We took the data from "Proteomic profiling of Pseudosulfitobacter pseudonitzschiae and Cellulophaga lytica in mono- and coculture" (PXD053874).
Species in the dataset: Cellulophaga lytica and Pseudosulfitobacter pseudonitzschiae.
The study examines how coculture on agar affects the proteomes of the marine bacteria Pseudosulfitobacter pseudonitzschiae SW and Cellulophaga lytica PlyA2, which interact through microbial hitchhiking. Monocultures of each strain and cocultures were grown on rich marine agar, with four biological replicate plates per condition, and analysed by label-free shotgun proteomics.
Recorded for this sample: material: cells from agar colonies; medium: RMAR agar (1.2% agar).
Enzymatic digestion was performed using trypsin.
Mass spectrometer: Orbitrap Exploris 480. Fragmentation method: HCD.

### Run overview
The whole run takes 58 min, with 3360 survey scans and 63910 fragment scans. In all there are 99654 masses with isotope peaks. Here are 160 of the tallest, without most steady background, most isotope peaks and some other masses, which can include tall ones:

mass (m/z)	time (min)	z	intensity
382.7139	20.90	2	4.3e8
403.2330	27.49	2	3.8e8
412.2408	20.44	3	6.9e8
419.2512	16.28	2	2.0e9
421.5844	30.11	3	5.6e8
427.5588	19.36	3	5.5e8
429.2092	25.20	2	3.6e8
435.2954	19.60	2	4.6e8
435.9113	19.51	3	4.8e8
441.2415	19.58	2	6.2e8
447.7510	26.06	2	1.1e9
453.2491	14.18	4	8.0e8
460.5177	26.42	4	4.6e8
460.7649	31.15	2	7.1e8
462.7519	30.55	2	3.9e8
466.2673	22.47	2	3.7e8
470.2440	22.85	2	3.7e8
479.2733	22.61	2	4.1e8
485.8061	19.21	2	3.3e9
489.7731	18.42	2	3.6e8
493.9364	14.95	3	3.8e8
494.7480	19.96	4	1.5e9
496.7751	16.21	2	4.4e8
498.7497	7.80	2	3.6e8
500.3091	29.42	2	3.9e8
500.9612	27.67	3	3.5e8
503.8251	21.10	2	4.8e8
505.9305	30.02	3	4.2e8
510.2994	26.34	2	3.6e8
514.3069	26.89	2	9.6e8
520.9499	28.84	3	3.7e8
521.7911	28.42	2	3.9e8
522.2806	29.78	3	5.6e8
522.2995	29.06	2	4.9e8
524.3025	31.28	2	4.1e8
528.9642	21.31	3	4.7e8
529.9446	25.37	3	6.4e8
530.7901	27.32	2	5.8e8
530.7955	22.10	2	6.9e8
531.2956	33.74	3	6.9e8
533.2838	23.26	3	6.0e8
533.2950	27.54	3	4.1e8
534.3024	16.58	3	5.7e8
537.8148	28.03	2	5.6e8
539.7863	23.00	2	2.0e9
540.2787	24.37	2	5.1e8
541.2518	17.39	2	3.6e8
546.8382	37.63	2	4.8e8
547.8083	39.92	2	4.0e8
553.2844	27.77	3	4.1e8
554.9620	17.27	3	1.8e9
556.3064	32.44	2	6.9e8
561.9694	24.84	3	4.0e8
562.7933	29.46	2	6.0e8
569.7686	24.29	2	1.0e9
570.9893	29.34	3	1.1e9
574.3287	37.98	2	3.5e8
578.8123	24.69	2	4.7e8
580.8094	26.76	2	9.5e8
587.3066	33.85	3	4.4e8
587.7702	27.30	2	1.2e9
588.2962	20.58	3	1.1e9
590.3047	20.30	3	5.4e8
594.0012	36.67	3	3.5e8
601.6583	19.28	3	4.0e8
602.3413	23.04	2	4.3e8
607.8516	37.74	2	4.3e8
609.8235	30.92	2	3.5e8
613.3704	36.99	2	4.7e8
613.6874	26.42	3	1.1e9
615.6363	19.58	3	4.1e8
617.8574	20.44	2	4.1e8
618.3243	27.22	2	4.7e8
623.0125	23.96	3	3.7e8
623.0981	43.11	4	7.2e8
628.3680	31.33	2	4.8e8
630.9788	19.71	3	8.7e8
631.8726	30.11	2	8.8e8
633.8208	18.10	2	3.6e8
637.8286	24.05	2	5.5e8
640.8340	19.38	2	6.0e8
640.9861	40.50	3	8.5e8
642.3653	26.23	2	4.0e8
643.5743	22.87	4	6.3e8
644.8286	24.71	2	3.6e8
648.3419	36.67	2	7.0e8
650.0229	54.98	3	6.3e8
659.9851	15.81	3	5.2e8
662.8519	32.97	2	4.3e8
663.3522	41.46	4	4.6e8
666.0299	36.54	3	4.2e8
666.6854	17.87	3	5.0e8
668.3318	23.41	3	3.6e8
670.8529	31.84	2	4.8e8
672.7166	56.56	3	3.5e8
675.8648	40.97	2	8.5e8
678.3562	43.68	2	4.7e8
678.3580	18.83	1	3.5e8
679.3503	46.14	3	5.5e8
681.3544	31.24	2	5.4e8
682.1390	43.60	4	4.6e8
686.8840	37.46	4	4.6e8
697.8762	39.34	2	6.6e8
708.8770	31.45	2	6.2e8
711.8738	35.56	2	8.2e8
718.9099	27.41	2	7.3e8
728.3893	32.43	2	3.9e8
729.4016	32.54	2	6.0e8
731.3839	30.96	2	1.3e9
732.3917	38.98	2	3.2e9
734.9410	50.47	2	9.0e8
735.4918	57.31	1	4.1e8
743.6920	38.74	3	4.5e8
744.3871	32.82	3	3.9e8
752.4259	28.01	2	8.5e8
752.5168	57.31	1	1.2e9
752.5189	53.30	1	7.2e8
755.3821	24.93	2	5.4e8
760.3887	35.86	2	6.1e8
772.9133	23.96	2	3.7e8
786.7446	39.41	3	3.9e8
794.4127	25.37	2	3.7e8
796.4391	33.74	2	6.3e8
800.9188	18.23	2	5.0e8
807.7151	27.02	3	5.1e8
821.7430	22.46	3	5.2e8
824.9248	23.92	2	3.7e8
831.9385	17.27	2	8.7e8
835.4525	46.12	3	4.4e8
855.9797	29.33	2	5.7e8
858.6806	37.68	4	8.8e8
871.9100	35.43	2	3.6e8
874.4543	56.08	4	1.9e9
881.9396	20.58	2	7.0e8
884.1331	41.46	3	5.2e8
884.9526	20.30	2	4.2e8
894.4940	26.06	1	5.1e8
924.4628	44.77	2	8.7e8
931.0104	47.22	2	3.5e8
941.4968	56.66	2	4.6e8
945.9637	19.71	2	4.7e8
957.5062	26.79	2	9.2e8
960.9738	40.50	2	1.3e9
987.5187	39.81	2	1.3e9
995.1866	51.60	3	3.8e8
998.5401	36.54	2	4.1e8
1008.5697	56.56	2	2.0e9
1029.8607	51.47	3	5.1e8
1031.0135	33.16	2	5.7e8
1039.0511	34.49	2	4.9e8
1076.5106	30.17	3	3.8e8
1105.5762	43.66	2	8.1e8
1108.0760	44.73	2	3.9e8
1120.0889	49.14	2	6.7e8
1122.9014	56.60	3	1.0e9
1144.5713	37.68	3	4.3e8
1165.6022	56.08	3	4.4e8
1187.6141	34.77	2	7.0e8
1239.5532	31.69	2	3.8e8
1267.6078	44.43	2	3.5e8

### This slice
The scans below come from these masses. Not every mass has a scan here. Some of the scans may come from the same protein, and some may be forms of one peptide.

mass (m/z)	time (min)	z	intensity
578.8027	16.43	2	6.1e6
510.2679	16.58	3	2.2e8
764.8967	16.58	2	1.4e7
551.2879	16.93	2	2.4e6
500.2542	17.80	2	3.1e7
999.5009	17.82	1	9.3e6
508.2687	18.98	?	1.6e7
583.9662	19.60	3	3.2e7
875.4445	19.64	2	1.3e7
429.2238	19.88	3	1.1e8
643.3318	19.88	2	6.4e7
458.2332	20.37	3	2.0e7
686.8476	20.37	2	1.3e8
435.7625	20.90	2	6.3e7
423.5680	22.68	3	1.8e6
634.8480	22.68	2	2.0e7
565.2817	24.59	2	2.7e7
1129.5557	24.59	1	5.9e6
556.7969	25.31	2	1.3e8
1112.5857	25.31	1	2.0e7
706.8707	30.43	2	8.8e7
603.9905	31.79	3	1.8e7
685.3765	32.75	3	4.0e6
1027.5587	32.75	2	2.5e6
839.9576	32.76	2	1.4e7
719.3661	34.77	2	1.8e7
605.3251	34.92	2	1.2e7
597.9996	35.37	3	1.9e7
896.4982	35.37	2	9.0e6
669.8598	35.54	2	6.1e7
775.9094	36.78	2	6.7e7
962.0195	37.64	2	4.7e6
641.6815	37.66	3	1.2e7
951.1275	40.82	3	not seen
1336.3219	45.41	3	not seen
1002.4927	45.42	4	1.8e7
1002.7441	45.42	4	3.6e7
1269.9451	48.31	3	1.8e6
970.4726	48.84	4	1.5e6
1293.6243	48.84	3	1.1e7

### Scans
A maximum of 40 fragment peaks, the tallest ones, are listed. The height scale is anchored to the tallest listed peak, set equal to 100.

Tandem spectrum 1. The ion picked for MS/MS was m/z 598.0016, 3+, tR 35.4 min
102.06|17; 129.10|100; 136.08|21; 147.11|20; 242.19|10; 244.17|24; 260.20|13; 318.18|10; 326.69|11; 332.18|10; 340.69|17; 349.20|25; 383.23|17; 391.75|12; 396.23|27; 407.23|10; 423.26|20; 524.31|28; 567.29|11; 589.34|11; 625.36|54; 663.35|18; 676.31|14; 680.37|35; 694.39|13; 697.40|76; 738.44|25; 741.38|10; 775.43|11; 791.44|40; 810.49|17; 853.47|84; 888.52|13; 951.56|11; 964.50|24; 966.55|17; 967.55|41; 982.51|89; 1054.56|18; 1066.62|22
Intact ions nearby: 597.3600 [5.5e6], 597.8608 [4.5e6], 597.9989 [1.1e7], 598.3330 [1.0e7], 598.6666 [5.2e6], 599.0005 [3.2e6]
Explained peaks: 102.06 [imm E], 129.10 [y1-H2O], 136.08 [imm Y], 147.11 [y1], 242.19 [b2], 260.20 [y2], 340.69 [b6-NH3++], 349.20 [b6++], 423.26 [y3], 524.31 [y4], 625.36 [y5], 680.37 [b6-NH3], 697.40 [b6], 738.44 [y6], 810.49 [b7], 853.47 [y7], 964.50 [y8-H2O], 982.51 [y8], 1054.56 [b9]
Top candidate: IKLNNNIEDLTTYLK
Reliability: 99%
Protein: Aminoglycoside phosphotransferase (Celly_1374, F0RHT7)

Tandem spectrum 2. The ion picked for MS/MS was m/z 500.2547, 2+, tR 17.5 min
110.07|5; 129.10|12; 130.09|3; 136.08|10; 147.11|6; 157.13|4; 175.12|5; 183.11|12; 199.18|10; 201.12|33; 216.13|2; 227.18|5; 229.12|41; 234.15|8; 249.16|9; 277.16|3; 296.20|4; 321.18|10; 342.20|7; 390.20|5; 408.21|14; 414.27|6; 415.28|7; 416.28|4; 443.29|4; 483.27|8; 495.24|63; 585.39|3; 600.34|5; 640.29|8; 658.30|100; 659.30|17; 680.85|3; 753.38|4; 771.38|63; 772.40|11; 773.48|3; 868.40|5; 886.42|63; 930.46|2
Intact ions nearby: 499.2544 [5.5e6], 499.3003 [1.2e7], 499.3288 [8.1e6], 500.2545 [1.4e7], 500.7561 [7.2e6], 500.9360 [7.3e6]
Explained peaks: 129.10 [y1-H2O], 130.09 [y1-NH3], 136.08 [imm Y], 147.11 [y1], 201.12 [a2], 216.13 [y2-H2O], 229.12 [b2], 234.15 [y2], 249.16 [internal IY-CO], 277.16 [internal IY], 321.18 [y3], 342.20 [b3], 390.20 [y4-H2O], 408.21 [y4], 495.24 [y5], 640.29 [y6-H2O], 658.30 [y6], 753.38 [y7-H2O], 771.38 [y7], 868.40 [y8-H2O], 886.42 [y8]
Top candidate: LDIYSSSSK
Reliability: 99%
Protein: Small ribosomal subunit protein uS10 (rpsJ, F0REZ1)

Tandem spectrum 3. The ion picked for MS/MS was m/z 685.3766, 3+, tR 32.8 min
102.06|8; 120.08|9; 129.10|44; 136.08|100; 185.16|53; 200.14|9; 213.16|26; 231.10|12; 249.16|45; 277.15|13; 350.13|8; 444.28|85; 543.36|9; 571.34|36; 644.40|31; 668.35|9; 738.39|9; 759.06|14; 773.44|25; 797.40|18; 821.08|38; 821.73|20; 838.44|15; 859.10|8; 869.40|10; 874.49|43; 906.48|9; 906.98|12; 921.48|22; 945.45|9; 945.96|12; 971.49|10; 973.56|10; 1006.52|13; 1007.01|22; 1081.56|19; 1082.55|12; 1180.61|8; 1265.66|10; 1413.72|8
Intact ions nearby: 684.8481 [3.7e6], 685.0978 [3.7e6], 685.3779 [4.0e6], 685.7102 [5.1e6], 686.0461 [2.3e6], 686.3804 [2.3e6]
Explained peaks: 102.06 [imm E], 120.08 [imm F], 129.10 [y1-H2O], 136.08 [imm Y], 185.16 [a2], 200.14 [internal AK], 213.16 [b2], 231.10 [internal TE], 444.28 [y4], 644.40 [y6], 773.44 [y7], 874.49 [y8], 921.48 [y16++], 973.56 [y9], 1081.56 [b9], 1265.66 [y11]
Top candidate: VLTEAKFYEVTETVPSLK
Reliability: 90%
Protein: Aminoglycoside phosphotransferase (Celly_1374, F0RHT7)

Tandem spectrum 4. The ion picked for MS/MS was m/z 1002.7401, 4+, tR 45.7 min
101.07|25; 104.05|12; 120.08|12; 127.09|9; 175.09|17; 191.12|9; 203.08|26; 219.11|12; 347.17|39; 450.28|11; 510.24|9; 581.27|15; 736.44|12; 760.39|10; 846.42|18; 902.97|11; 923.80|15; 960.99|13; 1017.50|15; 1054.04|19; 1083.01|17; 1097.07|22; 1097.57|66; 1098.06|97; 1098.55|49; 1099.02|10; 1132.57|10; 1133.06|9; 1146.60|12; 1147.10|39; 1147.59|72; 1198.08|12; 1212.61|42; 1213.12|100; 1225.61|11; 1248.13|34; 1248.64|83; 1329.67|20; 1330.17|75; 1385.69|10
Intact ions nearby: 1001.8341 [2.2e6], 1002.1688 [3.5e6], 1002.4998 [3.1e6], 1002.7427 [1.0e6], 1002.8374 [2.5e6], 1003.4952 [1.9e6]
Explained peaks: 101.07 [imm Q], 104.05 [imm M], 120.08 [imm F], 175.09 [a2], 203.08 [b2], 736.44 [y6], 760.39 [y13++], 846.42 [y15++], 902.97 [y16++], 1017.50 [y18++], 1083.01 [y19++], 1132.57 [y20++], 1198.08 [y21++], 1225.61 [y33+++]
Top candidate: AMMPTLVGLDKENNVMVMNDLGN[Deamidated]GSDFTYLYQLGKK
Reliability: 85%
Protein: Aminoglycoside phosphotransferase (Celly_1374, F0RHT7)

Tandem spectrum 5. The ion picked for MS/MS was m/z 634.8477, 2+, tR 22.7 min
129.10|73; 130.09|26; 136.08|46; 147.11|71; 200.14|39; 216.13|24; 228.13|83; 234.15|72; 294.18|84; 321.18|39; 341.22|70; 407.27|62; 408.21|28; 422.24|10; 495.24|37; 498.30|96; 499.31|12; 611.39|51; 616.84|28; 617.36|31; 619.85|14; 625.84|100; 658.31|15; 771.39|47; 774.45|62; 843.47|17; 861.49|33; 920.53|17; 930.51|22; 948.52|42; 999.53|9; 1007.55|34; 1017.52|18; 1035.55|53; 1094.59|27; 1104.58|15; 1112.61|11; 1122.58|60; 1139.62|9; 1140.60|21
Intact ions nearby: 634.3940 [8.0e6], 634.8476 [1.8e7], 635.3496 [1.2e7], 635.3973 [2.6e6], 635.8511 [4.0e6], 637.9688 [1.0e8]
Against scan 2, the neutral mass is about 269.19 Da heavier. Recurring here: that scan's y1, y2, y3, y4, y5, y6 and y7. Shifted by that mass: scan 2's b2 to 498.30 (b4 here), b3 to 611.39 (b5 here).
Explained peaks: 129.10 [y1-H2O], 130.09 [y1-NH3], 136.08 [imm Y], 147.11 [y1], 216.13 [y2-H2O], 234.15 [y2], 321.18 [y3], 408.21 [y4], 422.24 [b7-H2O++], 495.24 [y5], 498.30 [b4], 611.39 [b5], 625.84 [precursor-H2O++], 658.31 [y6], 771.39 [y7], 774.45 [b6], 843.47 [b7-H2O], 861.49 [b7], 920.53 [a8], 930.51 [b8-H2O], 948.52 [b8], 1007.55 [a9], 1035.55 [b9], 1094.59 [a10], 1104.58 [b10-H2O], 1122.58 [b10]
Top candidate: RLLDIYSSSSK
Reliability: 99%
Protein: Small ribosomal subunit protein uS10 (rpsJ, F0REZ1)

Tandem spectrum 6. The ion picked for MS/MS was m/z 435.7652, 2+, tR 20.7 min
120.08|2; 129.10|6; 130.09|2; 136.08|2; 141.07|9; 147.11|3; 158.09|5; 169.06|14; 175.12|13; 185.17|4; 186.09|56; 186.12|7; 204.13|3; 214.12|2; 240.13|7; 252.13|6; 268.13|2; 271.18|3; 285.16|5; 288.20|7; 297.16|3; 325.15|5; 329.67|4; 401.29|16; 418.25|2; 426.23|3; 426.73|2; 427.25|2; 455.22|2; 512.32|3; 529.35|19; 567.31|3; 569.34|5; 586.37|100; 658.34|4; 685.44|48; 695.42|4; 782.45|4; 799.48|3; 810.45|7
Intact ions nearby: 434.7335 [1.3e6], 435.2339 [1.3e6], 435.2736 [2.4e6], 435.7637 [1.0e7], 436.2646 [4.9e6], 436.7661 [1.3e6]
Explained peaks: nothing assigned
Top candidate: no reliable match

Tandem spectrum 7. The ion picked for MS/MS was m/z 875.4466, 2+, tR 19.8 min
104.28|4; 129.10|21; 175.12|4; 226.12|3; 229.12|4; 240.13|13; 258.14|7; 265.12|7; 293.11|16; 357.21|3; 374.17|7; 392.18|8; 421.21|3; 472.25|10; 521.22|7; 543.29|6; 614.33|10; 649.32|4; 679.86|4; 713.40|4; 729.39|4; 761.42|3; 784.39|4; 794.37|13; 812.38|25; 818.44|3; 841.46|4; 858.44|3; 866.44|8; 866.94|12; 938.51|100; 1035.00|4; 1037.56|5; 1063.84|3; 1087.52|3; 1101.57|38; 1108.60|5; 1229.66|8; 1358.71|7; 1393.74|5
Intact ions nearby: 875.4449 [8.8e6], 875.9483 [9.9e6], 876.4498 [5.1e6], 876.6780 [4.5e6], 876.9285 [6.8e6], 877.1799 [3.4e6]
Explained peaks: 175.12 [y1], 226.12 [internal PQ], 229.12 [internal VE], 240.13 [internal AAP], 258.14 [internal EK], 265.12 [a2], 293.11 [b2], 357.21 [internal VEK], 374.17 [b3-H2O], 392.18 [b3], 421.21 [internal EKY], 472.25 [y4], 521.22 [b4], 543.29 [y5], 614.33 [y6], 649.32 [b5], 679.86 [y12++], 713.40 [y7], 729.39 [y13++], 784.39 [a6], 794.37 [b6-H2O], 812.38 [b6], 841.46 [y8], 866.44 [precursor-H2O++], 866.94 [precursor-H2O++ isotope], 938.51 [y9], 1101.57 [y10], 1229.66 [y11], 1358.71 [y12]
Top candidate: EYVEKYPQVAAPAER
Reliability: 99%
Protein: Aminoglycoside phosphotransferase (Celly_1374, F0RHT7)

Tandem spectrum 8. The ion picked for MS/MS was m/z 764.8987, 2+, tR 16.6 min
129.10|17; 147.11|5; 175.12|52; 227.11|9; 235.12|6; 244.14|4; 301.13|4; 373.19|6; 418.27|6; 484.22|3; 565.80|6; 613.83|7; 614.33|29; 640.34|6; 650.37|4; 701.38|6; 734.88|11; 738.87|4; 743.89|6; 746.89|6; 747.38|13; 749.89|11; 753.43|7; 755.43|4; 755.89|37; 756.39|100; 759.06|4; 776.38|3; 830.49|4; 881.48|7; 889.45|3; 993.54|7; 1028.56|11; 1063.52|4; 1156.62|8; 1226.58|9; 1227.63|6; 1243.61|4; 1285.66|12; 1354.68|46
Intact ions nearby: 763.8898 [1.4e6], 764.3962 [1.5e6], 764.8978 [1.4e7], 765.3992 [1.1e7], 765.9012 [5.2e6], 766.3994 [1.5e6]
Explained peaks: 175.12 [y1], 227.11 [b2-NH3], 244.14 [b2], 373.19 [b3], 484.22 [b4-NH3], 640.34 [y5], 753.43 [y6], 755.89 [precursor-H2O++], 756.39 [precursor-NH3++], 776.38 [b6], 881.48 [y7], 889.45 [b7], 1028.56 [y8], 1063.52 [b9], 1156.62 [y9], 1226.58 [b10], 1285.66 [y10], 1354.68 [b11]
Top candidate: SREQFQLSSYKR
Reliability: 99%
Protein: Small ribosomal subunit protein uS10 (rpsJ, F0REZ1)

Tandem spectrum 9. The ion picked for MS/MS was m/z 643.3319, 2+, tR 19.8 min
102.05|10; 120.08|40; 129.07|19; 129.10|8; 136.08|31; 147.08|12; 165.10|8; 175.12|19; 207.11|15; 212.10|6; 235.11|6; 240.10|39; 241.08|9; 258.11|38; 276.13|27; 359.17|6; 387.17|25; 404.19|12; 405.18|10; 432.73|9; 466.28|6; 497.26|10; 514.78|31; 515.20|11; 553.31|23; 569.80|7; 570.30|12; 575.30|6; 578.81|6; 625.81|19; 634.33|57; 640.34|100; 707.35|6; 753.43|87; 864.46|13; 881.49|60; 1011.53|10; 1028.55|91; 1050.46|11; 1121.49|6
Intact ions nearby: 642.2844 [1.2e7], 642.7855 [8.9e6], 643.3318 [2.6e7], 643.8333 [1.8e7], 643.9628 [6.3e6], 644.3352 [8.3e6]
Relative to scan 8, the neutral mass is about 243.13 Da lighter. The peaks in common include that scan's y1, y5, y6, y7 and y8.
Explained peaks: 102.05 [a1], 120.08 [imm F], 136.08 [imm Y], 175.12 [y1], 240.10 [b2-H2O], 241.08 [b2-NH3], 258.11 [b2], 276.13 [internal QF], 387.17 [b3-H2O], 404.19 [internal QFQ], 405.18 [b3], 432.73 [y7-NH3++], 466.28 [y3], 514.78 [y8++], 553.31 [y4], 569.80 [y9-H2O++], 570.30 [y9-NH3++], 578.81 [y9++], 634.33 [precursor-H2O++], 640.34 [y5], 753.43 [y6], 864.46 [y7-NH3], 881.49 [y7], 1011.53 [y8-NH3], 1028.55 [y8]
Top candidate: EQFQLSSYKR
Reliability: 99%
Protein: Small ribosomal subunit protein uS10 (rpsJ, F0REZ1)

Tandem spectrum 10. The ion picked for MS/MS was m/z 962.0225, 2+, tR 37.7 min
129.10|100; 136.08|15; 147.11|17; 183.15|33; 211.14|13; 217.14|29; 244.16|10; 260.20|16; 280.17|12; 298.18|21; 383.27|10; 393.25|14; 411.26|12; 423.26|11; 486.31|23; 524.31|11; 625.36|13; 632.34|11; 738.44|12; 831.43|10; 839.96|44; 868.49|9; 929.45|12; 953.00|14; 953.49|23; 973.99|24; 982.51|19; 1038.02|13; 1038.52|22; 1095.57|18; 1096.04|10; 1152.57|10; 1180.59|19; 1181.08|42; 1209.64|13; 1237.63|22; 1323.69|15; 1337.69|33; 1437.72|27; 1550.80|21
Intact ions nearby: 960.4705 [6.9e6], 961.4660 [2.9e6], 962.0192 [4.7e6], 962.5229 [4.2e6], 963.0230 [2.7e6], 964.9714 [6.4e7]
Compared with scan 1, this peptide measures about 131.05 Da heavier. Shared peaks include that scan's y1, y2, y3, y4, y5, y6 and y8.
Explained peaks: 129.10 [y1-H2O], 136.08 [imm Y], 147.11 [y1], 217.14 [a2], 260.20 [y2], 423.26 [y3], 486.31 [b4], 524.31 [y4], 625.36 [y5], 738.44 [y6], 831.43 [y14-NH3++], 839.96 [y14++], 982.51 [y8], 1209.64 [y10], 1323.69 [y11], 1437.72 [y12], 1550.80 [y13]
Top candidate: MIKLNNNIEDLTTYLK
Reliability: 99%
Protein: Aminoglycoside phosphotransferase (Celly_1374, F0RHT7)

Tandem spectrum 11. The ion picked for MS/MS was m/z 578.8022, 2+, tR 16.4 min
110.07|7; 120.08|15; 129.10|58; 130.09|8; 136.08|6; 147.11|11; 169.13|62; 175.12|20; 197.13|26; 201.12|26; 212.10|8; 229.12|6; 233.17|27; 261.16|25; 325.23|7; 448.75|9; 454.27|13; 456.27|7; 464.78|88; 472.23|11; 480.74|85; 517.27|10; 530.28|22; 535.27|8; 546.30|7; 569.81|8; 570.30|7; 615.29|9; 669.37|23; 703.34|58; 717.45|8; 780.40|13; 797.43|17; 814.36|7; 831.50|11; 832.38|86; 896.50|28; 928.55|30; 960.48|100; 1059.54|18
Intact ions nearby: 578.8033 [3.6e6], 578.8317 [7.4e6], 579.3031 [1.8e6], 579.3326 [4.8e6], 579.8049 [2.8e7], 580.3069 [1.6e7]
Explained peaks: nothing assigned
Top candidate: unassigned

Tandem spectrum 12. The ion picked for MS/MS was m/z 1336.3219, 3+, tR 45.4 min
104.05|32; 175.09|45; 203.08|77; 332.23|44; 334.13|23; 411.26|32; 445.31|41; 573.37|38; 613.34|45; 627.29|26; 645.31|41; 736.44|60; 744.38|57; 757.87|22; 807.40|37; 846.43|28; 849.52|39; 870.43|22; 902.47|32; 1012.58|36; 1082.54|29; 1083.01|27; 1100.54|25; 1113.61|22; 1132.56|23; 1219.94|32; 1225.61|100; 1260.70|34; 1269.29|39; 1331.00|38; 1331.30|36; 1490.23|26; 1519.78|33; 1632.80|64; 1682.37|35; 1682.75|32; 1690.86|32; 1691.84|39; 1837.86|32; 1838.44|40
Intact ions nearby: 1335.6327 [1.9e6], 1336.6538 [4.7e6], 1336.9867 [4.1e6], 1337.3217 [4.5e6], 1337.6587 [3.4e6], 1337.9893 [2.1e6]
Relative to scan 4, the neutral mass is about 0.99 Da lighter. The peaks in common include scan 4's b2 and y6. Shifted by that mass, divided by the ion's charge: scan 4's y16++ to 902.47, y19++ to 1082.54.
Explained peaks: 104.05 [imm M], 175.09 [a2], 203.08 [b2], 332.23 [y3], 334.13 [b3], 411.26 [internal PTLV], 445.31 [y4], 573.37 [y5], 627.29 [b6-H2O], 645.31 [b6], 736.44 [y6], 744.38 [b7], 757.87 [b14++], 807.40 [b15++], 849.52 [y7], 902.47 [y16++], 1012.58 [y8], 1082.54 [y19++], 1260.70 [y10], 1519.78 [y13], 1690.86 [y15]
Top candidate: AMMPTLVGLDKENNVMVMNDLGNGSDFTYLYQLGKK
Reliability: 99%
Protein: Aminoglycoside phosphotransferase (Celly_1374, F0RHT7)

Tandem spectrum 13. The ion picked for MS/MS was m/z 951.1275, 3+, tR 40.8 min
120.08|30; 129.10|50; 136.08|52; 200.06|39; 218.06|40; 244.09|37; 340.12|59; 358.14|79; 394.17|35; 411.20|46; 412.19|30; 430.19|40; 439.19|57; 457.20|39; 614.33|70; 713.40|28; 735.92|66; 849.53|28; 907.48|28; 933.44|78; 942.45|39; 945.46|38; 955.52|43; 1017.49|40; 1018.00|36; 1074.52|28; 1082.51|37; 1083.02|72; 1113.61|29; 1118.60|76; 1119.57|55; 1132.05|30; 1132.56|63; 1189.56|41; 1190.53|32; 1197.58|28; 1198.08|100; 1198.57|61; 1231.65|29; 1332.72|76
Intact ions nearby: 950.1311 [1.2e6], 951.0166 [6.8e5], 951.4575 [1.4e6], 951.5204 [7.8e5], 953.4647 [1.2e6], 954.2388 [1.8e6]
Explained peaks: 120.08 [imm F], 129.10 [y1-H2O], 136.08 [imm Y], 244.09 [b2], 340.12 [b3-H2O], 358.14 [b3], 412.19 [internal FTY], 439.19 [b4-H2O], 457.20 [b4], 849.53 [y7], 1082.51 [y19++], 1083.02 [y19++ isotope], 1132.05 [y20++], 1132.56 [y20++ isotope], 1197.58 [y21++], 1198.08 [y21++ isotope]
Top candidate: ENNVMVMNDLGNGSDFTYLYQLGKK at M+1
Reliability: 80%
Alternatives: ENNVMVMNDLGN[Deamidated]GSDFTYLYQLGKK [5%]
Protein: Aminoglycoside phosphotransferase (Celly_1374, F0RHT7)

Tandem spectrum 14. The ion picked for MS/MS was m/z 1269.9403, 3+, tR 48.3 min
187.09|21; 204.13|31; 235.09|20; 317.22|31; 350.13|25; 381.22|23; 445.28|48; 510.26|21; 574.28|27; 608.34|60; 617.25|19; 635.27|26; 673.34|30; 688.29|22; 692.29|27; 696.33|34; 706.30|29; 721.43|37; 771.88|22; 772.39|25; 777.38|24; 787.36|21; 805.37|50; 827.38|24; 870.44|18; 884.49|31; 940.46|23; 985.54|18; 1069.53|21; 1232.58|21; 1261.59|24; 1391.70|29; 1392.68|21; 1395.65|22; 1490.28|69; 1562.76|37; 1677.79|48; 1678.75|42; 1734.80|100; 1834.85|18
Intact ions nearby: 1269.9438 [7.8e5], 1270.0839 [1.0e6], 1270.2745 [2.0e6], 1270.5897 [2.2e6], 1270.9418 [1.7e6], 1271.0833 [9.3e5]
Explained peaks: 204.13 [y2], 235.09 [a2], 317.22 [y3], 350.13 [internal SDF], 445.28 [y4], 574.28 [b5], 608.34 [y5], 673.34 [b6], 721.43 [y6], 771.88 [b14++], 772.39 [b14++ isotope], 884.49 [y7], 940.46 [b9-H2O], 985.54 [y8], 1562.76 [y14]
Top candidate: MMPTLVGLDKENNVMVMNDLGNGSDFTYLYQLGK
Reliability: 90%
Protein: Aminoglycoside phosphotransferase (Celly_1374, F0RHT7)

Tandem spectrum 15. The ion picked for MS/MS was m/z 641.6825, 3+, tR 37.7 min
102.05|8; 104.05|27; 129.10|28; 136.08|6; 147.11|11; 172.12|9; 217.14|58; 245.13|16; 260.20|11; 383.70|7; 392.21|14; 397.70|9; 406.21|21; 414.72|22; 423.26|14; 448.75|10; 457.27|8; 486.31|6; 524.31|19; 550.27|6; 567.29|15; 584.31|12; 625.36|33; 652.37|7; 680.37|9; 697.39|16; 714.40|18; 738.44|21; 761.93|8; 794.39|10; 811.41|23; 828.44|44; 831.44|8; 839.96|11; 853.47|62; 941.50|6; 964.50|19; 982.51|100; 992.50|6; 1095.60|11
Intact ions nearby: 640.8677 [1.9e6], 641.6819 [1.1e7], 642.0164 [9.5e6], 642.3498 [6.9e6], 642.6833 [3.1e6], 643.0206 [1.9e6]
Same neutral mass as scan 10, in a different charge state and at about the same time. Recurring here: scan 10's y1, y2, y3, y4, y5, y6, y8 and y14++.
Explained peaks: 102.05 [imm E], 104.05 [imm M], 129.10 [y1-H2O], 136.08 [imm Y], 147.11 [y1], 217.14 [a2], 245.13 [b2], 260.20 [y2], 406.21 [b7-NH3++], 414.72 [b7++], 423.26 [y3], 486.31 [b4], 524.31 [y4], 625.36 [y5], 714.40 [b6], 738.44 [y6], 811.41 [b7-NH3], 828.44 [b7], 831.44 [y14-NH3++], 839.96 [y14++], 853.47 [y7], 964.50 [y8-H2O], 982.51 [y8], 1095.60 [y9]
Top candidate: MIKLNNNIEDLTTYLK
Reliability: 99%
Protein: Aminoglycoside phosphotransferase (Celly_1374, F0RHT7)

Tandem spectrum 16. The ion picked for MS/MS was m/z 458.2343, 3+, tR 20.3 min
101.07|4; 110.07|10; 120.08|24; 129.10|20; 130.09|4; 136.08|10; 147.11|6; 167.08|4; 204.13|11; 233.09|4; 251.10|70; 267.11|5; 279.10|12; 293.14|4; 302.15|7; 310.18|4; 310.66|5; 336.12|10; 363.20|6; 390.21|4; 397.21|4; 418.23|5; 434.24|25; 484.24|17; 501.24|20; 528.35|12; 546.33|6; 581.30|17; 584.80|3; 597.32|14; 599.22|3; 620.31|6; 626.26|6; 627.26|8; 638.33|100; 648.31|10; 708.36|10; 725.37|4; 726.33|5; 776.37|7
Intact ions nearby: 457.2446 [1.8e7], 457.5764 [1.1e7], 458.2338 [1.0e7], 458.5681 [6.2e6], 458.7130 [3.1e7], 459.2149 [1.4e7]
Compared with scan 8, this peptide measures about 156.10 Da lighter. Recurring here: that scan's b6. Shifted by that mass: that scan's y5 to 484.24 (y4 here), y6 to 597.32 (y5 here).
Explained peaks: 101.07 [imm Q], 120.08 [imm F], 129.10 [y1-H2O], 130.09 [y1-NH3], 136.08 [imm Y], 147.11 [y1], 310.18 [y2], 363.20 [y6++], 397.21 [y3], 484.24 [y4], 501.24 [b4], 597.32 [y5], 620.31 [a5], 648.31 [b5], 708.36 [y6-NH3], 776.37 [b6]
Top candidate: SREQFQLSSYK
Reliability: 99%
Protein: Small ribosomal subunit protein uS10 (rpsJ, F0REZ1)
Another precursor seems to contribute: DYGFATSR (2+, m/z 458.71): 279.10 [b2], 336.12 [b3], 434.24 [y4], 581.30 [y5], 638.33 [y6]

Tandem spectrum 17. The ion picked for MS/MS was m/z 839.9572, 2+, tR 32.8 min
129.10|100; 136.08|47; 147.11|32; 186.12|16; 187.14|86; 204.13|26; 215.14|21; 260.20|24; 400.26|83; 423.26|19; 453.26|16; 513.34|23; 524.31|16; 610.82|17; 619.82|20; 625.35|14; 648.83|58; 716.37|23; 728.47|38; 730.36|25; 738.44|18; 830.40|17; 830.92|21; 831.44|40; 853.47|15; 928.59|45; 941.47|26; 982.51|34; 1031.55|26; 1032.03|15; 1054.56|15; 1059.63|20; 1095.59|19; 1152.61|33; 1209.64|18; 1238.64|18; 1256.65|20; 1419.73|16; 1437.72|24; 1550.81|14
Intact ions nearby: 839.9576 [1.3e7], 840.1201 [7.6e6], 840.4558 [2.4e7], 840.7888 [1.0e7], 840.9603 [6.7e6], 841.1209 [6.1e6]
Against scan 1, the neutral mass is about 113.08 Da lighter. Shared peaks include that scan's y1, y2, y3, y4, y5, y6, y7 and y8. Shifted by that mass: that scan's b9 to 941.47 (b8 here).
Explained peaks: 129.10 [y1-H2O], 136.08 [imm Y], 147.11 [y1], 260.20 [y2], 423.26 [y3], 524.31 [y4], 619.82 [b11-H2O++], 625.35 [y5], 738.44 [y6], 831.44 [precursor-NH3++], 853.47 [y7], 941.47 [b8], 982.51 [y8], 1054.56 [b9], 1095.59 [y9], 1209.64 [y10], 1238.64 [b11-H2O], 1256.65 [b11], 1437.72 [y12], 1550.81 [y13]
Top candidate: KLNNNIEDLTTYLK
Reliability: 99%
Protein: Aminoglycoside phosphotransferase (Celly_1374, F0RHT7)

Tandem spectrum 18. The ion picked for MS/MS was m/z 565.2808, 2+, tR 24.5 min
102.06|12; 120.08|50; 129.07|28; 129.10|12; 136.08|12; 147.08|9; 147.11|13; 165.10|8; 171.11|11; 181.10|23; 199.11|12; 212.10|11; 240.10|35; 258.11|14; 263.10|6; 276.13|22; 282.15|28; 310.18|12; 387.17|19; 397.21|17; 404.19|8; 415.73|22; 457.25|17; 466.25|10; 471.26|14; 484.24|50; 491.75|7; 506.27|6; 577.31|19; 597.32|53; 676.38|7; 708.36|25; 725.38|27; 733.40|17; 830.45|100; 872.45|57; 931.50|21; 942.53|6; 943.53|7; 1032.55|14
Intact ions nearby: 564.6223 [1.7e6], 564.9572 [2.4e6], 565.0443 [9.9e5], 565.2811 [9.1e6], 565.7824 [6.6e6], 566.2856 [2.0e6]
Against scan 9, this peptide measures about 156.10 Da lighter. Shared peaks include scan 9's b2. Shifted by that mass: that scan's y3 to 310.18 (y2 here), y4 to 397.21 (y3 here), y5 to 484.24 (y4 here), y6 to 597.32 (y5 here), y7 to 725.38 (y6 here).
Explained peaks: 102.06 [a1], 120.08 [imm F], 129.10 [y1-H2O], 136.08 [imm Y], 147.11 [y1], 240.10 [b2-H2O], 258.11 [b2], 276.13 [internal QF], 310.18 [y2], 387.17 [b3-H2O], 397.21 [y3], 404.19 [internal QFQ], 484.24 [y4], 491.75 [y8-H2O++], 597.32 [y5], 708.36 [y6-NH3], 725.38 [y6], 872.45 [y7]
Top candidate: EQFQLSSYK
Reliability: 99%
Protein: Small ribosomal subunit protein uS10 (rpsJ, F0REZ1)

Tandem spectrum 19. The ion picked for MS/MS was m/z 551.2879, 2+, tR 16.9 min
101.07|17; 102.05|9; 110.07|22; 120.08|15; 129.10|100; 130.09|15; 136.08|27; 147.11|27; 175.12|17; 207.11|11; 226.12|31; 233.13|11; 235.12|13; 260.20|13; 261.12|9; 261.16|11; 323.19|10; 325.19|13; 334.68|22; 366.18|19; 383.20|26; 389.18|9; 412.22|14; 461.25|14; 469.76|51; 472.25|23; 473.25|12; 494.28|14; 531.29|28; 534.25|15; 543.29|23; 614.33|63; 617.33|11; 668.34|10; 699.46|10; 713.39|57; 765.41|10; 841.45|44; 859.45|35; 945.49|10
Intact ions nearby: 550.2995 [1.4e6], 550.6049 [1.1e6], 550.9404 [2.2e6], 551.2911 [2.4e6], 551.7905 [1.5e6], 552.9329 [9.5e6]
Compared with scan 7, the neutral mass is about 648.32 Da lighter. The peaks in common include that scan's y1, y4, y5, y6, y7 and y8.
Explained peaks: 101.07 [imm Q], 102.05 [imm E], 136.08 [imm Y], 175.12 [y1], 226.12 [internal PQ], 233.13 [a2], 261.12 [b2], 325.19 [internal PQV], 389.18 [b3], 412.22 [y8-H2O++], 461.25 [y9-NH3++], 469.76 [y9++], 472.25 [y4], 543.29 [y5], 614.33 [y6], 713.39 [y7], 841.45 [y8]
Top candidate: YPQVAAPAER
Reliability: 99%
Protein: Aminoglycoside phosphotransferase (Celly_1374, F0RHT7)

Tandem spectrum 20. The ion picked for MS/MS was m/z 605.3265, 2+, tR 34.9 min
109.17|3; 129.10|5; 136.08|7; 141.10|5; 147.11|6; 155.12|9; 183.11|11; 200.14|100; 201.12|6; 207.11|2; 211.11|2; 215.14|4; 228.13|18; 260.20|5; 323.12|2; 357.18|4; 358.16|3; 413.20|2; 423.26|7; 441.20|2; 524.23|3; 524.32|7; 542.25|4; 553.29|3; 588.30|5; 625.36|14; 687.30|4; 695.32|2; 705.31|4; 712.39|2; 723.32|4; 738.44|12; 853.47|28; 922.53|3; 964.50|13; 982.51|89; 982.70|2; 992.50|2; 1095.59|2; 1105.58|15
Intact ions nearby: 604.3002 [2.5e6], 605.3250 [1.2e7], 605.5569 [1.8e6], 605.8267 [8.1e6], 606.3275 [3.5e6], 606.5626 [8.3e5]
Compared with scan 17, this peptide measures about 469.26 Da lighter. The peaks in common include that scan's y1, y2, y3, y5, y6, y7, y8 and y9.
Explained peaks: 129.10 [y1-H2O], 136.08 [imm Y], 147.11 [y1], 200.14 [a2], 211.11 [b2-NH3], 215.14 [internal LT], 228.13 [b2], 260.20 [y2], 357.18 [b3], 358.16 [internal IED], 423.26 [y3], 625.36 [y5], 738.44 [y6], 853.47 [y7], 964.50 [y8-H2O], 982.51 [y8], 1095.59 [y9]
Top candidate: NIEDLTTYLK
Reliability: 90%
Protein: Aminoglycoside phosphotransferase (Celly_1374, F0RHT7)

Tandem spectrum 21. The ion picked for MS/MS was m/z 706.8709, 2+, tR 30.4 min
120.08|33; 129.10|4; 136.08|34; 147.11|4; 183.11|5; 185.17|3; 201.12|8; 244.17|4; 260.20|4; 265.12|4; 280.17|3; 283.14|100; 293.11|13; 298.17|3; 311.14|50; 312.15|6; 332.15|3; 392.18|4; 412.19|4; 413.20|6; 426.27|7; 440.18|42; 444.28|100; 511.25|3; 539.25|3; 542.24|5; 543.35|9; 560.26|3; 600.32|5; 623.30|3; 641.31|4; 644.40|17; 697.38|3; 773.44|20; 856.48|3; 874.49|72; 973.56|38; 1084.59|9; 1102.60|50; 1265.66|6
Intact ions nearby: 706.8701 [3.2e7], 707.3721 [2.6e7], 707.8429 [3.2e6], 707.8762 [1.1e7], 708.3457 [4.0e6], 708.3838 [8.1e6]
Compared with scan 3, the neutral mass is about 641.38 Da lighter. Recurring here: scan 3's y4, y6, y7, y8, y9 and y11. Shifted by that mass: that scan's b9 to 440.18 (b3 here).
Explained peaks: 120.08 [imm F], 129.10 [y1-H2O], 136.08 [imm Y], 147.11 [y1], 183.11 [internal VT-H2O], 201.12 [internal VT], 260.20 [y2], 265.12 [internal YE-CO], 280.17 [internal TVP-H2O], 283.14 [a2], 293.11 [internal YE], 298.17 [internal TVP], 311.14 [b2], 332.15 [internal TET], 392.18 [internal YEV], 412.19 [a3], 426.27 [y4-H2O], 440.18 [b3], 444.28 [y4], 511.25 [a4], 539.25 [b4], 543.35 [y5], 644.40 [y6], 773.44 [y7], 856.48 [y8-H2O], 874.49 [y8], 973.56 [y9], 1084.59 [y10-H2O], 1102.60 [y10], 1265.66 [y11]
Top candidate: FYEVTETVPSLK
Reliability: 99%
Protein: Aminoglycoside phosphotransferase (Celly_1374, F0RHT7)

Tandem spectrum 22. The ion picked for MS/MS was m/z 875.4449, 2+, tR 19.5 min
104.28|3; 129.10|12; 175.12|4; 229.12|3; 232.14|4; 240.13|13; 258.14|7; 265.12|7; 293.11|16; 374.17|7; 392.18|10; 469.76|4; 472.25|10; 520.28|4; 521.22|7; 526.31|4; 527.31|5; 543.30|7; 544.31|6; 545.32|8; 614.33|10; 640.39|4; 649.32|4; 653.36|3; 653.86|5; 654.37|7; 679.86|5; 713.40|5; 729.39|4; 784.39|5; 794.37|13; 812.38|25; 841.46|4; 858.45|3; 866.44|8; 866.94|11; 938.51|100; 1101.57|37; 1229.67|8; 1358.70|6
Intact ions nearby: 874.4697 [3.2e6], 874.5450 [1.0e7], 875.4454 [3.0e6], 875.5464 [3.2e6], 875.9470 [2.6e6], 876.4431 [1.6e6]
Same precursor as scan 7 and at about the same time. The peaks in common include that scan's y7, y8, y9, y10, y11, y12, y12++ and y13++.
Explained peaks: 175.12 [y1], 229.12 [internal VE], 240.13 [internal AAP], 258.14 [internal EK], 265.12 [a2], 293.11 [b2], 374.17 [b3-H2O], 392.18 [b3], 469.76 [y9++], 472.25 [y4], 520.28 [internal YVEK], 521.22 [b4], 614.33 [y6], 649.32 [b5], 679.86 [y12++], 713.40 [y7], 729.39 [y13++], 784.39 [a6], 794.37 [b6-H2O], 812.38 [b6], 841.46 [y8], 866.44 [precursor-H2O++], 866.94 [precursor-NH3++], 938.51 [y9], 1101.57 [y10], 1229.67 [y11], 1358.70 [y12]
Top candidate: EYVEKYPQVAAPAER
Reliability: 99%
Protein: Aminoglycoside phosphotransferase (Celly_1374, F0RHT7)

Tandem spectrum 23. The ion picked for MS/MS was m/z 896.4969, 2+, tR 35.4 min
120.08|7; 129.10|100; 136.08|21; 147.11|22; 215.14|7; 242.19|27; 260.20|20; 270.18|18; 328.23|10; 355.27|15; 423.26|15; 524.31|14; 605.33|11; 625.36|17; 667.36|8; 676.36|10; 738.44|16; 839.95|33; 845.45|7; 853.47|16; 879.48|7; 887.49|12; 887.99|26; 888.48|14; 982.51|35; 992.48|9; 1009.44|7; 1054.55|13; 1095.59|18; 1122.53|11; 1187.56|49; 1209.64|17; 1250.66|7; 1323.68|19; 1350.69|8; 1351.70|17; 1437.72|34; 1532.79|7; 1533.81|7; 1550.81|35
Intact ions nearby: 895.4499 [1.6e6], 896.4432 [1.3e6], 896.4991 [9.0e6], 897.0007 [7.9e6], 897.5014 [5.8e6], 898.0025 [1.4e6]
The same neutral mass as scan 1, at another charge and at about the same time. Shared peaks include that scan's y1, y2, y3, y4, y5, y6, y7 and y8.
Explained peaks: 129.10 [y1-H2O], 136.08 [imm Y], 147.11 [y1], 215.14 [internal LT], 242.19 [b2], 260.20 [y2], 355.27 [b3], 423.26 [y3], 524.31 [y4], 625.36 [y5], 676.36 [b12-H2O++], 738.44 [y6], 839.95 [y14++], 853.47 [y7], 887.49 [precursor-H2O++], 887.99 [precursor-NH3++], 982.51 [y8], 1054.55 [b9], 1095.59 [y9], 1209.64 [y10], 1250.66 [b11-H2O], 1323.68 [y11], 1437.72 [y12], 1532.79 [b13], 1550.81 [y13]
Top candidate: IKLNNNIEDLTTYLK
Reliability: 99%
Protein: Aminoglycoside phosphotransferase (Celly_1374, F0RHT7)

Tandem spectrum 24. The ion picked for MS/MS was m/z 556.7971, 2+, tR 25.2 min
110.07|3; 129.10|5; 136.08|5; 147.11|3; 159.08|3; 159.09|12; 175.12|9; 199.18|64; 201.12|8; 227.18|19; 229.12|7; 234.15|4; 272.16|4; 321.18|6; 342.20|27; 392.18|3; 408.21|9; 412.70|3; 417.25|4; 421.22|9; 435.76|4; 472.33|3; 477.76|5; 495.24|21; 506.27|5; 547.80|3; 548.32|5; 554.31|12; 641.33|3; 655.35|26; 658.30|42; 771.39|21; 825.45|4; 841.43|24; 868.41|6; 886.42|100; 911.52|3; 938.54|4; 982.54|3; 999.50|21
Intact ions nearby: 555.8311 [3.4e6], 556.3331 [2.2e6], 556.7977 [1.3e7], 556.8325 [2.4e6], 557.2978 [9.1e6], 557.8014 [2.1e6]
Relative to scan 2, the neutral mass is about 113.08 Da heavier. Shared peaks include that scan's y1, y2, y3, y4, y5, y6, y7 and y8. Moved by the same mass: that scan's b2 to 342.20 (b3 here).
Explained peaks: 129.10 [y1-H2O], 136.08 [imm Y], 147.11 [y1], 199.18 [a2], 201.12 [internal LD-CO], 227.18 [b2], 229.12 [internal LD], 234.15 [y2], 321.18 [y3], 342.20 [b3], 392.18 [internal DIY], 408.21 [y4], 495.24 [y5], 547.80 [precursor-H2O++], 658.30 [y6], 771.39 [y7], 868.41 [y8-H2O], 886.42 [y8], 999.50 [y9]
Top candidate: LLDIYSSSSK
Reliability: 99%
Protein: Small ribosomal subunit protein uS10 (rpsJ, F0REZ1)

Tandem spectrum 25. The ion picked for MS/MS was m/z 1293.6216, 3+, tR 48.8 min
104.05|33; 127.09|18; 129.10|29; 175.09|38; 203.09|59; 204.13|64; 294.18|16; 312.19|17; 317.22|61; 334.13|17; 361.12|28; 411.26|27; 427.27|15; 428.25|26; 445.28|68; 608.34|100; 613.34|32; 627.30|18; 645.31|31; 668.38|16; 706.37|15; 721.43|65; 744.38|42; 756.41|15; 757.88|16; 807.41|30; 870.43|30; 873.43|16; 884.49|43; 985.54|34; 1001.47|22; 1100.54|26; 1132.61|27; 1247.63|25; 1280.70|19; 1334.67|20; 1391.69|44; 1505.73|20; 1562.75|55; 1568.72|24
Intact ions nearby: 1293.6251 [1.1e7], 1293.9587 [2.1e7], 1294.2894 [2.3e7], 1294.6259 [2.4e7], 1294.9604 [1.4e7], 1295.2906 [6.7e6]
Against scan 14, the neutral mass is about 71.04 Da heavier. The peaks in common include scan 14's y2, y3, y4, y5, y6, y7, y8 and y14. Shifted by that mass, divided by the ion's charge: that scan's b5 to 645.31 (b6 here), b6 to 744.38 (b7 here), b14++ to 807.41 (b15++ here).
Explained peaks: 104.05 [imm M], 129.10 [y1-H2O], 175.09 [a2], 203.09 [b2], 204.13 [y2], 317.22 [y3], 334.13 [b3], 361.12 [internal MND], 411.26 [internal PTLV], 428.25 [y4-NH3], 445.28 [y4], 608.34 [y5], 627.30 [b6-H2O], 645.31 [b6], 721.43 [y6], 744.38 [b7], 757.88 [b14++], 807.41 [b15++], 884.49 [y7], 985.54 [y8], 1132.61 [y9], 1247.63 [y10], 1334.67 [y11], 1391.69 [y12], 1505.73 [y13], 1562.75 [y14]
Top candidate: AMMPTLVGLDKENNVMVMNDLGNGSDFTYLYQLGK
Reliability: 99%
Protein: Aminoglycoside phosphotransferase (Celly_1374, F0RHT7)

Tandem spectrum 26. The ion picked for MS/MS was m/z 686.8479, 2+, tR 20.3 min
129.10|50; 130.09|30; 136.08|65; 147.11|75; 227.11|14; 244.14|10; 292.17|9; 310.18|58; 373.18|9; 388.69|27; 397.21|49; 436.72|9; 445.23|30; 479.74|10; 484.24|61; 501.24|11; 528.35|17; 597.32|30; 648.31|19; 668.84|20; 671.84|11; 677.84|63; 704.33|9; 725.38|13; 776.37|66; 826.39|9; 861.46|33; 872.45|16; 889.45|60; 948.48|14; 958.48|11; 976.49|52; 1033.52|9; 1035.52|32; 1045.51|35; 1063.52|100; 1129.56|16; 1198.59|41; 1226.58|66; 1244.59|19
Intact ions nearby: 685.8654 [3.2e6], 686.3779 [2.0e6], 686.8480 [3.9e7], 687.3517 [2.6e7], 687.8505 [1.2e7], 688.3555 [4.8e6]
Same neutral mass as scan 16, in a different charge state and at about the same time. Recurring here: scan 16's b4, b5, b6, y1, y2, y3, y4 and y5.
Explained peaks: 129.10 [y1-H2O], 130.09 [y1-NH3], 136.08 [imm Y], 147.11 [y1], 227.11 [b2-NH3], 244.14 [b2], 292.17 [y2-H2O], 310.18 [y2], 373.18 [b3], 388.69 [b6++], 397.21 [y3], 436.72 [b7-NH3++], 445.23 [b7++], 479.74 [b8-H2O++], 484.24 [y4], 501.24 [b4], 597.32 [y5], 648.31 [b5], 677.84 [precursor-H2O++], 725.38 [y6], 776.37 [b6], 861.46 [a7], 872.45 [y7], 889.45 [b7], 958.48 [b8-H2O], 976.49 [b8], 1035.52 [a9], 1045.51 [b9-H2O], 1063.52 [b9], 1129.56 [y9], 1198.59 [a10], 1226.58 [b10]
Top candidate: SREQFQLSSYK
Reliability: 99%
Protein: Small ribosomal subunit protein uS10 (rpsJ, F0REZ1)

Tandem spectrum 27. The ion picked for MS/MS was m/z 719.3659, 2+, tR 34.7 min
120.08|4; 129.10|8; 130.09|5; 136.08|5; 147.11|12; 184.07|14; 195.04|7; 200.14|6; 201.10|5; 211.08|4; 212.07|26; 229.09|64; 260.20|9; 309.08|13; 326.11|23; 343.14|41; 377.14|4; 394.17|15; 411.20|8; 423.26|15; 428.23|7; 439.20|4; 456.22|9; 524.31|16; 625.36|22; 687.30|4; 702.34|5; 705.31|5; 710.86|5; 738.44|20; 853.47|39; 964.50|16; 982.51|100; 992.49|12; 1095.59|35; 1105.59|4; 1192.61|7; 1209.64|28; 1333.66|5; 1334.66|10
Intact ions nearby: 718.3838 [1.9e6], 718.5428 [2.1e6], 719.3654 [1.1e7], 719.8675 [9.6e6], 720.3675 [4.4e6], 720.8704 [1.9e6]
Against scan 20, the neutral mass is about 228.08 Da heavier. The peaks in common include scan 20's y1, y2, y3, y5, y6, y7, y8 and y9. Moved by the same mass: that scan's b2 to 456.22 (b4 here).
Explained peaks: 129.10 [y1-H2O], 130.09 [y1-NH3], 136.08 [imm Y], 147.11 [y1], 201.10 [a2], 211.08 [b2-H2O], 212.07 [b2-NH3], 229.09 [b2], 260.20 [y2], 326.11 [b3-NH3], 343.14 [b3], 423.26 [y3], 428.23 [a4], 439.20 [b4-NH3], 456.22 [b4], 524.31 [y4], 625.36 [y5], 710.86 [precursor-NH3++], 738.44 [y6], 853.47 [y7], 964.50 [y8-H2O], 982.51 [y8], 1095.59 [y9], 1192.61 [y10-NH3], 1209.64 [y10]
Top candidate: NNNIEDLTTYLK
Reliability: 99%
Protein: Aminoglycoside phosphotransferase (Celly_1374, F0RHT7)

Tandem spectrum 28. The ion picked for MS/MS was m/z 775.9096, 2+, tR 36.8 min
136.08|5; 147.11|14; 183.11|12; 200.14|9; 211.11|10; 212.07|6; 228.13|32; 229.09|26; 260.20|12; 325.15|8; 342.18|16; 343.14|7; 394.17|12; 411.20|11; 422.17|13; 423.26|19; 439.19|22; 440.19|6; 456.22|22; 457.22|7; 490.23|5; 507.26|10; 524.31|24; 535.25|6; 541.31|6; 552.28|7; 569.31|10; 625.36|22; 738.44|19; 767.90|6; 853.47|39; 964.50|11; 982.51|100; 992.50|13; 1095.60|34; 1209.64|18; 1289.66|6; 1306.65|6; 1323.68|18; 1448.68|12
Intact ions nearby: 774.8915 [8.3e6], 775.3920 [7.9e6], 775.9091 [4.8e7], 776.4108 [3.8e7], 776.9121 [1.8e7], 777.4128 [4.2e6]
Relative to scan 27, this peptide measures about 113.09 Da heavier. Recurring here: that scan's y3, y4, y5, y6, y7, y8, y9 and y10. Moved by the same mass: scan 27's b2 to 342.18 (b3 here), b3 to 456.22 (b4 here), b4 to 569.31 (b5 here).
Explained peaks: 136.08 [imm Y], 147.11 [y1], 200.14 [a2], 211.11 [b2-NH3], 228.13 [b2], 229.09 [internal NN], 260.20 [y2], 325.15 [b3-NH3], 342.18 [b3], 343.14 [internal NNN], 423.26 [y3], 439.19 [b4-NH3], 456.22 [b4], 524.31 [y4], 541.31 [a5], 569.31 [b5], 625.36 [y5], 738.44 [y6], 853.47 [y7], 964.50 [y8-H2O], 982.51 [y8], 1095.60 [y9], 1209.64 [y10], 1306.65 [y11-NH3], 1323.68 [y11]
Top candidate: LNNNIEDLTTYLK
Reliability: 99%
Protein: Aminoglycoside phosphotransferase (Celly_1374, F0RHT7)

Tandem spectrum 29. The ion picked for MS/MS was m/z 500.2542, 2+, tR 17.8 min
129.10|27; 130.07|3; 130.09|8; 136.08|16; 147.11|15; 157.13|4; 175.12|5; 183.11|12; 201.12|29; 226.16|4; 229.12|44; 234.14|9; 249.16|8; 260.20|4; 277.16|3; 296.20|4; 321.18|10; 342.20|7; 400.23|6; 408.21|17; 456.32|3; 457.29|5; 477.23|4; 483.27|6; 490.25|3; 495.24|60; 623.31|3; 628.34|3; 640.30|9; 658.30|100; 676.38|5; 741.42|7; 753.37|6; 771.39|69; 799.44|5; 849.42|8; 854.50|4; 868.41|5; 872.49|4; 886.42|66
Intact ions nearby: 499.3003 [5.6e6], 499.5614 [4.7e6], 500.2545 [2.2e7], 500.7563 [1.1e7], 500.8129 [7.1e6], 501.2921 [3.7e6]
Same precursor as scan 2 and at about the same time. Recurring here: that scan's y1, y2, y3, y4, y5, y6, y7 and y8.
Explained peaks: 129.10 [y1-H2O], 130.09 [y1-NH3], 136.08 [imm Y], 147.11 [y1], 201.12 [a2], 229.12 [b2], 234.14 [y2], 249.16 [internal IY-CO], 277.16 [internal IY], 321.18 [y3], 342.20 [b3], 408.21 [y4], 477.23 [y5-H2O], 495.24 [y5], 640.30 [y6-H2O], 658.30 [y6], 753.37 [y7-H2O], 771.39 [y7], 868.41 [y8-H2O], 886.42 [y8]
Top candidate: LDIYSSSSK
Reliability: 99%
Protein: Small ribosomal subunit protein uS10 (rpsJ, F0REZ1)

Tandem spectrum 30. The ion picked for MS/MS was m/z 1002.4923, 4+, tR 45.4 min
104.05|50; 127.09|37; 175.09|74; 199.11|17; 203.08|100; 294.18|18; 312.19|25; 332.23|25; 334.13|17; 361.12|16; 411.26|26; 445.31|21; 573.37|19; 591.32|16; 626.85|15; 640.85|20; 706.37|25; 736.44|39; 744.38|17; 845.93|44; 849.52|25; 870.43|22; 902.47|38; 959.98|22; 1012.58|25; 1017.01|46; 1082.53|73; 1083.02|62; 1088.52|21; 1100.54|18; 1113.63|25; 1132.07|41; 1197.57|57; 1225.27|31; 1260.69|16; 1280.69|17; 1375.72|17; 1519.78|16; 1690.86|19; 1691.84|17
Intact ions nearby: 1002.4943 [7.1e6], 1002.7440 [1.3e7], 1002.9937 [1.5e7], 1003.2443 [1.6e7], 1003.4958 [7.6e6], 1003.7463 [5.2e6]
Same neutral mass as scan 12, in a different charge state and at about the same time. Recurring here: that scan's y6, y7, y8, y10, y13, y15, y16++ and y19++.
Explained peaks: 104.05 [imm M], 175.09 [a2], 199.11 [internal PT], 203.08 [b2], 294.18 [internal PTL-H2O], 312.19 [internal PTL], 332.23 [y3], 334.13 [b3], 361.12 [internal MND], 411.26 [internal PTLV], 445.31 [y4], 573.37 [y5], 736.44 [y6], 744.38 [b7], 845.93 [y15++], 849.52 [y7], 902.47 [y16++], 959.98 [y17++], 1012.58 [y8], 1017.01 [y18++], 1082.53 [y19++], 1088.52 [y29+++], 1113.63 [y9], 1132.07 [y20++], 1197.57 [y21++], 1225.27 [y33+++], 1260.69 [y10], 1375.72 [y11], 1519.78 [y13], 1690.86 [y15]
Top candidate: AMMPTLVGLDKENNVMVMNDLGNGSDFTYLYQLGKK
Reliability: 99%
Protein: Aminoglycoside phosphotransferase (Celly_1374, F0RHT7)

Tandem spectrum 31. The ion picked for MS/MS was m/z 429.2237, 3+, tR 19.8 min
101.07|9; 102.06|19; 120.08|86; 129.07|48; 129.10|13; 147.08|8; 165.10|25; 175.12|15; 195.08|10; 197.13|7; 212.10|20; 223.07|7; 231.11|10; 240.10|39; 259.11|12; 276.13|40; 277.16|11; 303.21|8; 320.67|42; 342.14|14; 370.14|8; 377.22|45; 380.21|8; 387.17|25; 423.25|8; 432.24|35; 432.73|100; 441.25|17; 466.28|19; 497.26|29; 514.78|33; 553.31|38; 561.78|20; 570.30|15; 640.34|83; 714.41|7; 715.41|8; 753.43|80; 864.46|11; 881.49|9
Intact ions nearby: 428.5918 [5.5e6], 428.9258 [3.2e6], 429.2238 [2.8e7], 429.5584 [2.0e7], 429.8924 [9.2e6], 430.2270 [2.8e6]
Same neutral mass as scan 9, at another charge and at about the same time. Recurring here: that scan's y1, y3, y4, y5, y6, y7 and y8++.
Explained peaks: 101.07 [imm Q], 102.06 [a1], 120.08 [imm F], 175.12 [y1], 240.10 [b2-H2O], 276.13 [internal QF], 303.21 [y2], 320.67 [y5++], 377.22 [y6++], 387.17 [b3-H2O], 432.24 [y7-H2O++], 432.73 [y7-NH3++], 441.25 [y7++], 466.28 [y3], 514.78 [y8++], 553.31 [y4], 570.30 [y9-NH3++], 640.34 [y5], 753.43 [y6], 864.46 [y7-NH3], 881.49 [y7]
Top candidate: EQFQLSSYKR
Reliability: 99%
Protein: Small ribosomal subunit protein uS10 (rpsJ, F0REZ1)

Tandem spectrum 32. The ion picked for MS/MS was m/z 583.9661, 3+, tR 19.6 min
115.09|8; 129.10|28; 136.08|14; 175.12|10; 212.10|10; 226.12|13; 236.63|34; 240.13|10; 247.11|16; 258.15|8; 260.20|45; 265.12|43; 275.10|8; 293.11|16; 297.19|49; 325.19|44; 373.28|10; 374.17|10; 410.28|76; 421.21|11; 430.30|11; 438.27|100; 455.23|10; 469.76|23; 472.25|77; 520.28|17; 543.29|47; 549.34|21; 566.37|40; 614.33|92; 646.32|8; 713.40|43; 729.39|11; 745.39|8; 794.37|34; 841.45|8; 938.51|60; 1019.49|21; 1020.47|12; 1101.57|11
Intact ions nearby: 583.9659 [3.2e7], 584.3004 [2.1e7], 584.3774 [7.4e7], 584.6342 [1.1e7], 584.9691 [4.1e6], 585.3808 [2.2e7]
Same neutral mass as scan 22, in a different charge state and at about the same time. Shared peaks include scan 22's y4, y6, y7, y8, y9, y9++, y10 and y13++.
Explained peaks: 136.08 [imm Y], 175.12 [y1], 226.12 [internal PQ], 236.63 [y4++], 240.13 [internal AAP], 258.15 [internal EK], 265.12 [a2], 275.10 [b2-H2O], 293.11 [b2], 325.19 [internal PQV], 374.17 [b3-H2O], 421.21 [internal EKY], 455.23 [b7++], 469.76 [y9++], 472.25 [y4], 520.28 [internal YVEK], 543.29 [y5], 614.33 [y6], 713.40 [y7], 729.39 [y13++], 794.37 [b6-H2O], 841.45 [y8], 938.51 [y9], 1019.49 [b8-H2O], 1020.47 [b8-NH3], 1101.57 [y10]
Top candidate: EYVEKYPQVAAPAER
Reliability: 99%
Protein: Aminoglycoside phosphotransferase (Celly_1374, F0RHT7)

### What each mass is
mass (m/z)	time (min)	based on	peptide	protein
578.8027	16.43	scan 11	unlabelled	-
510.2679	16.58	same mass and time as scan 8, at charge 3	SREQFQLSSYKR	rpsJ
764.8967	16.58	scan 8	SREQFQLSSYKR	rpsJ
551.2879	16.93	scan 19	YPQVAAPAER	Aminoglycoside phosphotransferase (F0RHT7)
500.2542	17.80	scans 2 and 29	LDIYSSSSK	rpsJ
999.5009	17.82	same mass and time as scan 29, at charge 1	LDIYSSSSK	rpsJ
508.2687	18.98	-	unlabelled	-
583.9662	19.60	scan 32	EYVEKYPQVAAPAER	Aminoglycoside phosphotransferase (F0RHT7)
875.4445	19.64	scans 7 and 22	EYVEKYPQVAAPAER	Aminoglycoside phosphotransferase (F0RHT7)
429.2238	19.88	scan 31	EQFQLSSYKR	rpsJ
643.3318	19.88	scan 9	EQFQLSSYKR	rpsJ
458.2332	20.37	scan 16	SREQFQLSSYK	rpsJ
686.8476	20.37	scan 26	SREQFQLSSYK	rpsJ
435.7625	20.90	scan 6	unlabelled	-
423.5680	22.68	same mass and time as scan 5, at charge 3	RLLDIYSSSSK	rpsJ
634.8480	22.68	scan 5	RLLDIYSSSSK	rpsJ
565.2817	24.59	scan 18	EQFQLSSYK	rpsJ
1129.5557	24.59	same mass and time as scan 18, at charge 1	EQFQLSSYK	rpsJ
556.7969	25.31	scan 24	LLDIYSSSSK	rpsJ
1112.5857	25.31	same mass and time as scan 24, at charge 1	LLDIYSSSSK	rpsJ
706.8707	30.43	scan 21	FYEVTETVPSLK	Aminoglycoside phosphotransferase (F0RHT7)
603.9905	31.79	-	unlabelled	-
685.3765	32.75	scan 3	VLTEAKFYEVTETVPSLK	Aminoglycoside phosphotransferase (F0RHT7)
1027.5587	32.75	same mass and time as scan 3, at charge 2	VLTEAKFYEVTETVPSLK	Aminoglycoside phosphotransferase (F0RHT7)
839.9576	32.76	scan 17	KLNNNIEDLTTYLK	Aminoglycoside phosphotransferase (F0RHT7)
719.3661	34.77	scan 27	NNNIEDLTTYLK	Aminoglycoside phosphotransferase (F0RHT7)
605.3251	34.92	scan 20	NIEDLTTYLK	Aminoglycoside phosphotransferase (F0RHT7)
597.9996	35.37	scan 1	IKLNNNIEDLTTYLK	Aminoglycoside phosphotransferase (F0RHT7)
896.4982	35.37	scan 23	IKLNNNIEDLTTYLK	Aminoglycoside phosphotransferase (F0RHT7)
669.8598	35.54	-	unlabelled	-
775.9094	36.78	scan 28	LNNNIEDLTTYLK	Aminoglycoside phosphotransferase (F0RHT7)
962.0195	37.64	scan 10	MIKLNNNIEDLTTYLK	Aminoglycoside phosphotransferase (F0RHT7)
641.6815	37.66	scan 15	MIKLNNNIEDLTTYLK	Aminoglycoside phosphotransferase (F0RHT7)
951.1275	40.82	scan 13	ENNVMVMNDLGNGSDFTYLYQLGKK at M+1 (uncertain)	Aminoglycoside phosphotransferase (F0RHT7)
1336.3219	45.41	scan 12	AMMPTLVGLDKENNVMVMNDLGNGSDFTYLYQLGKK	Aminoglycoside phosphotransferase (F0RHT7)
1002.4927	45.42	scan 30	AMMPTLVGLDKENNVMVMNDLGNGSDFTYLYQLGKK	Aminoglycoside phosphotransferase (F0RHT7)
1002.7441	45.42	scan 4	AMMPTLVGLDKENNVMVMNDLGN[Deamidated]GSDFTYLYQLGKK	Aminoglycoside phosphotransferase (F0RHT7)
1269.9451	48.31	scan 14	MMPTLVGLDKENNVMVMNDLGNGSDFTYLYQLGK	Aminoglycoside phosphotransferase (F0RHT7)
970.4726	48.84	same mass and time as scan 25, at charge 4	AMMPTLVGLDKENNVMVMNDLGNGSDFTYLYQLGK	Aminoglycoside phosphotransferase (F0RHT7)
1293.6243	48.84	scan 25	AMMPTLVGLDKENNVMVMNDLGNGSDFTYLYQLGK	Aminoglycoside phosphotransferase (F0RHT7)

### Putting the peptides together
- Scans 1, 3, 4, 7, 10, 12, 13, 14, 15, 17, 19, 20, 21, 22, 23, 25, 27, 28, 30 and 32: 14 peptides of Aminoglycoside phosphotransferase (Celly_1374, F0RHT7). These scans cover residues 1-16 and 58-126 of its 328 residues.
- Scans 2, 5, 8, 9, 16, 18, 24, 26, 29 and 31: 7 peptides of Small ribosomal subunit protein uS10 (rpsJ, F0REZ1). These scans cover residues 60-81 of its 101 residues.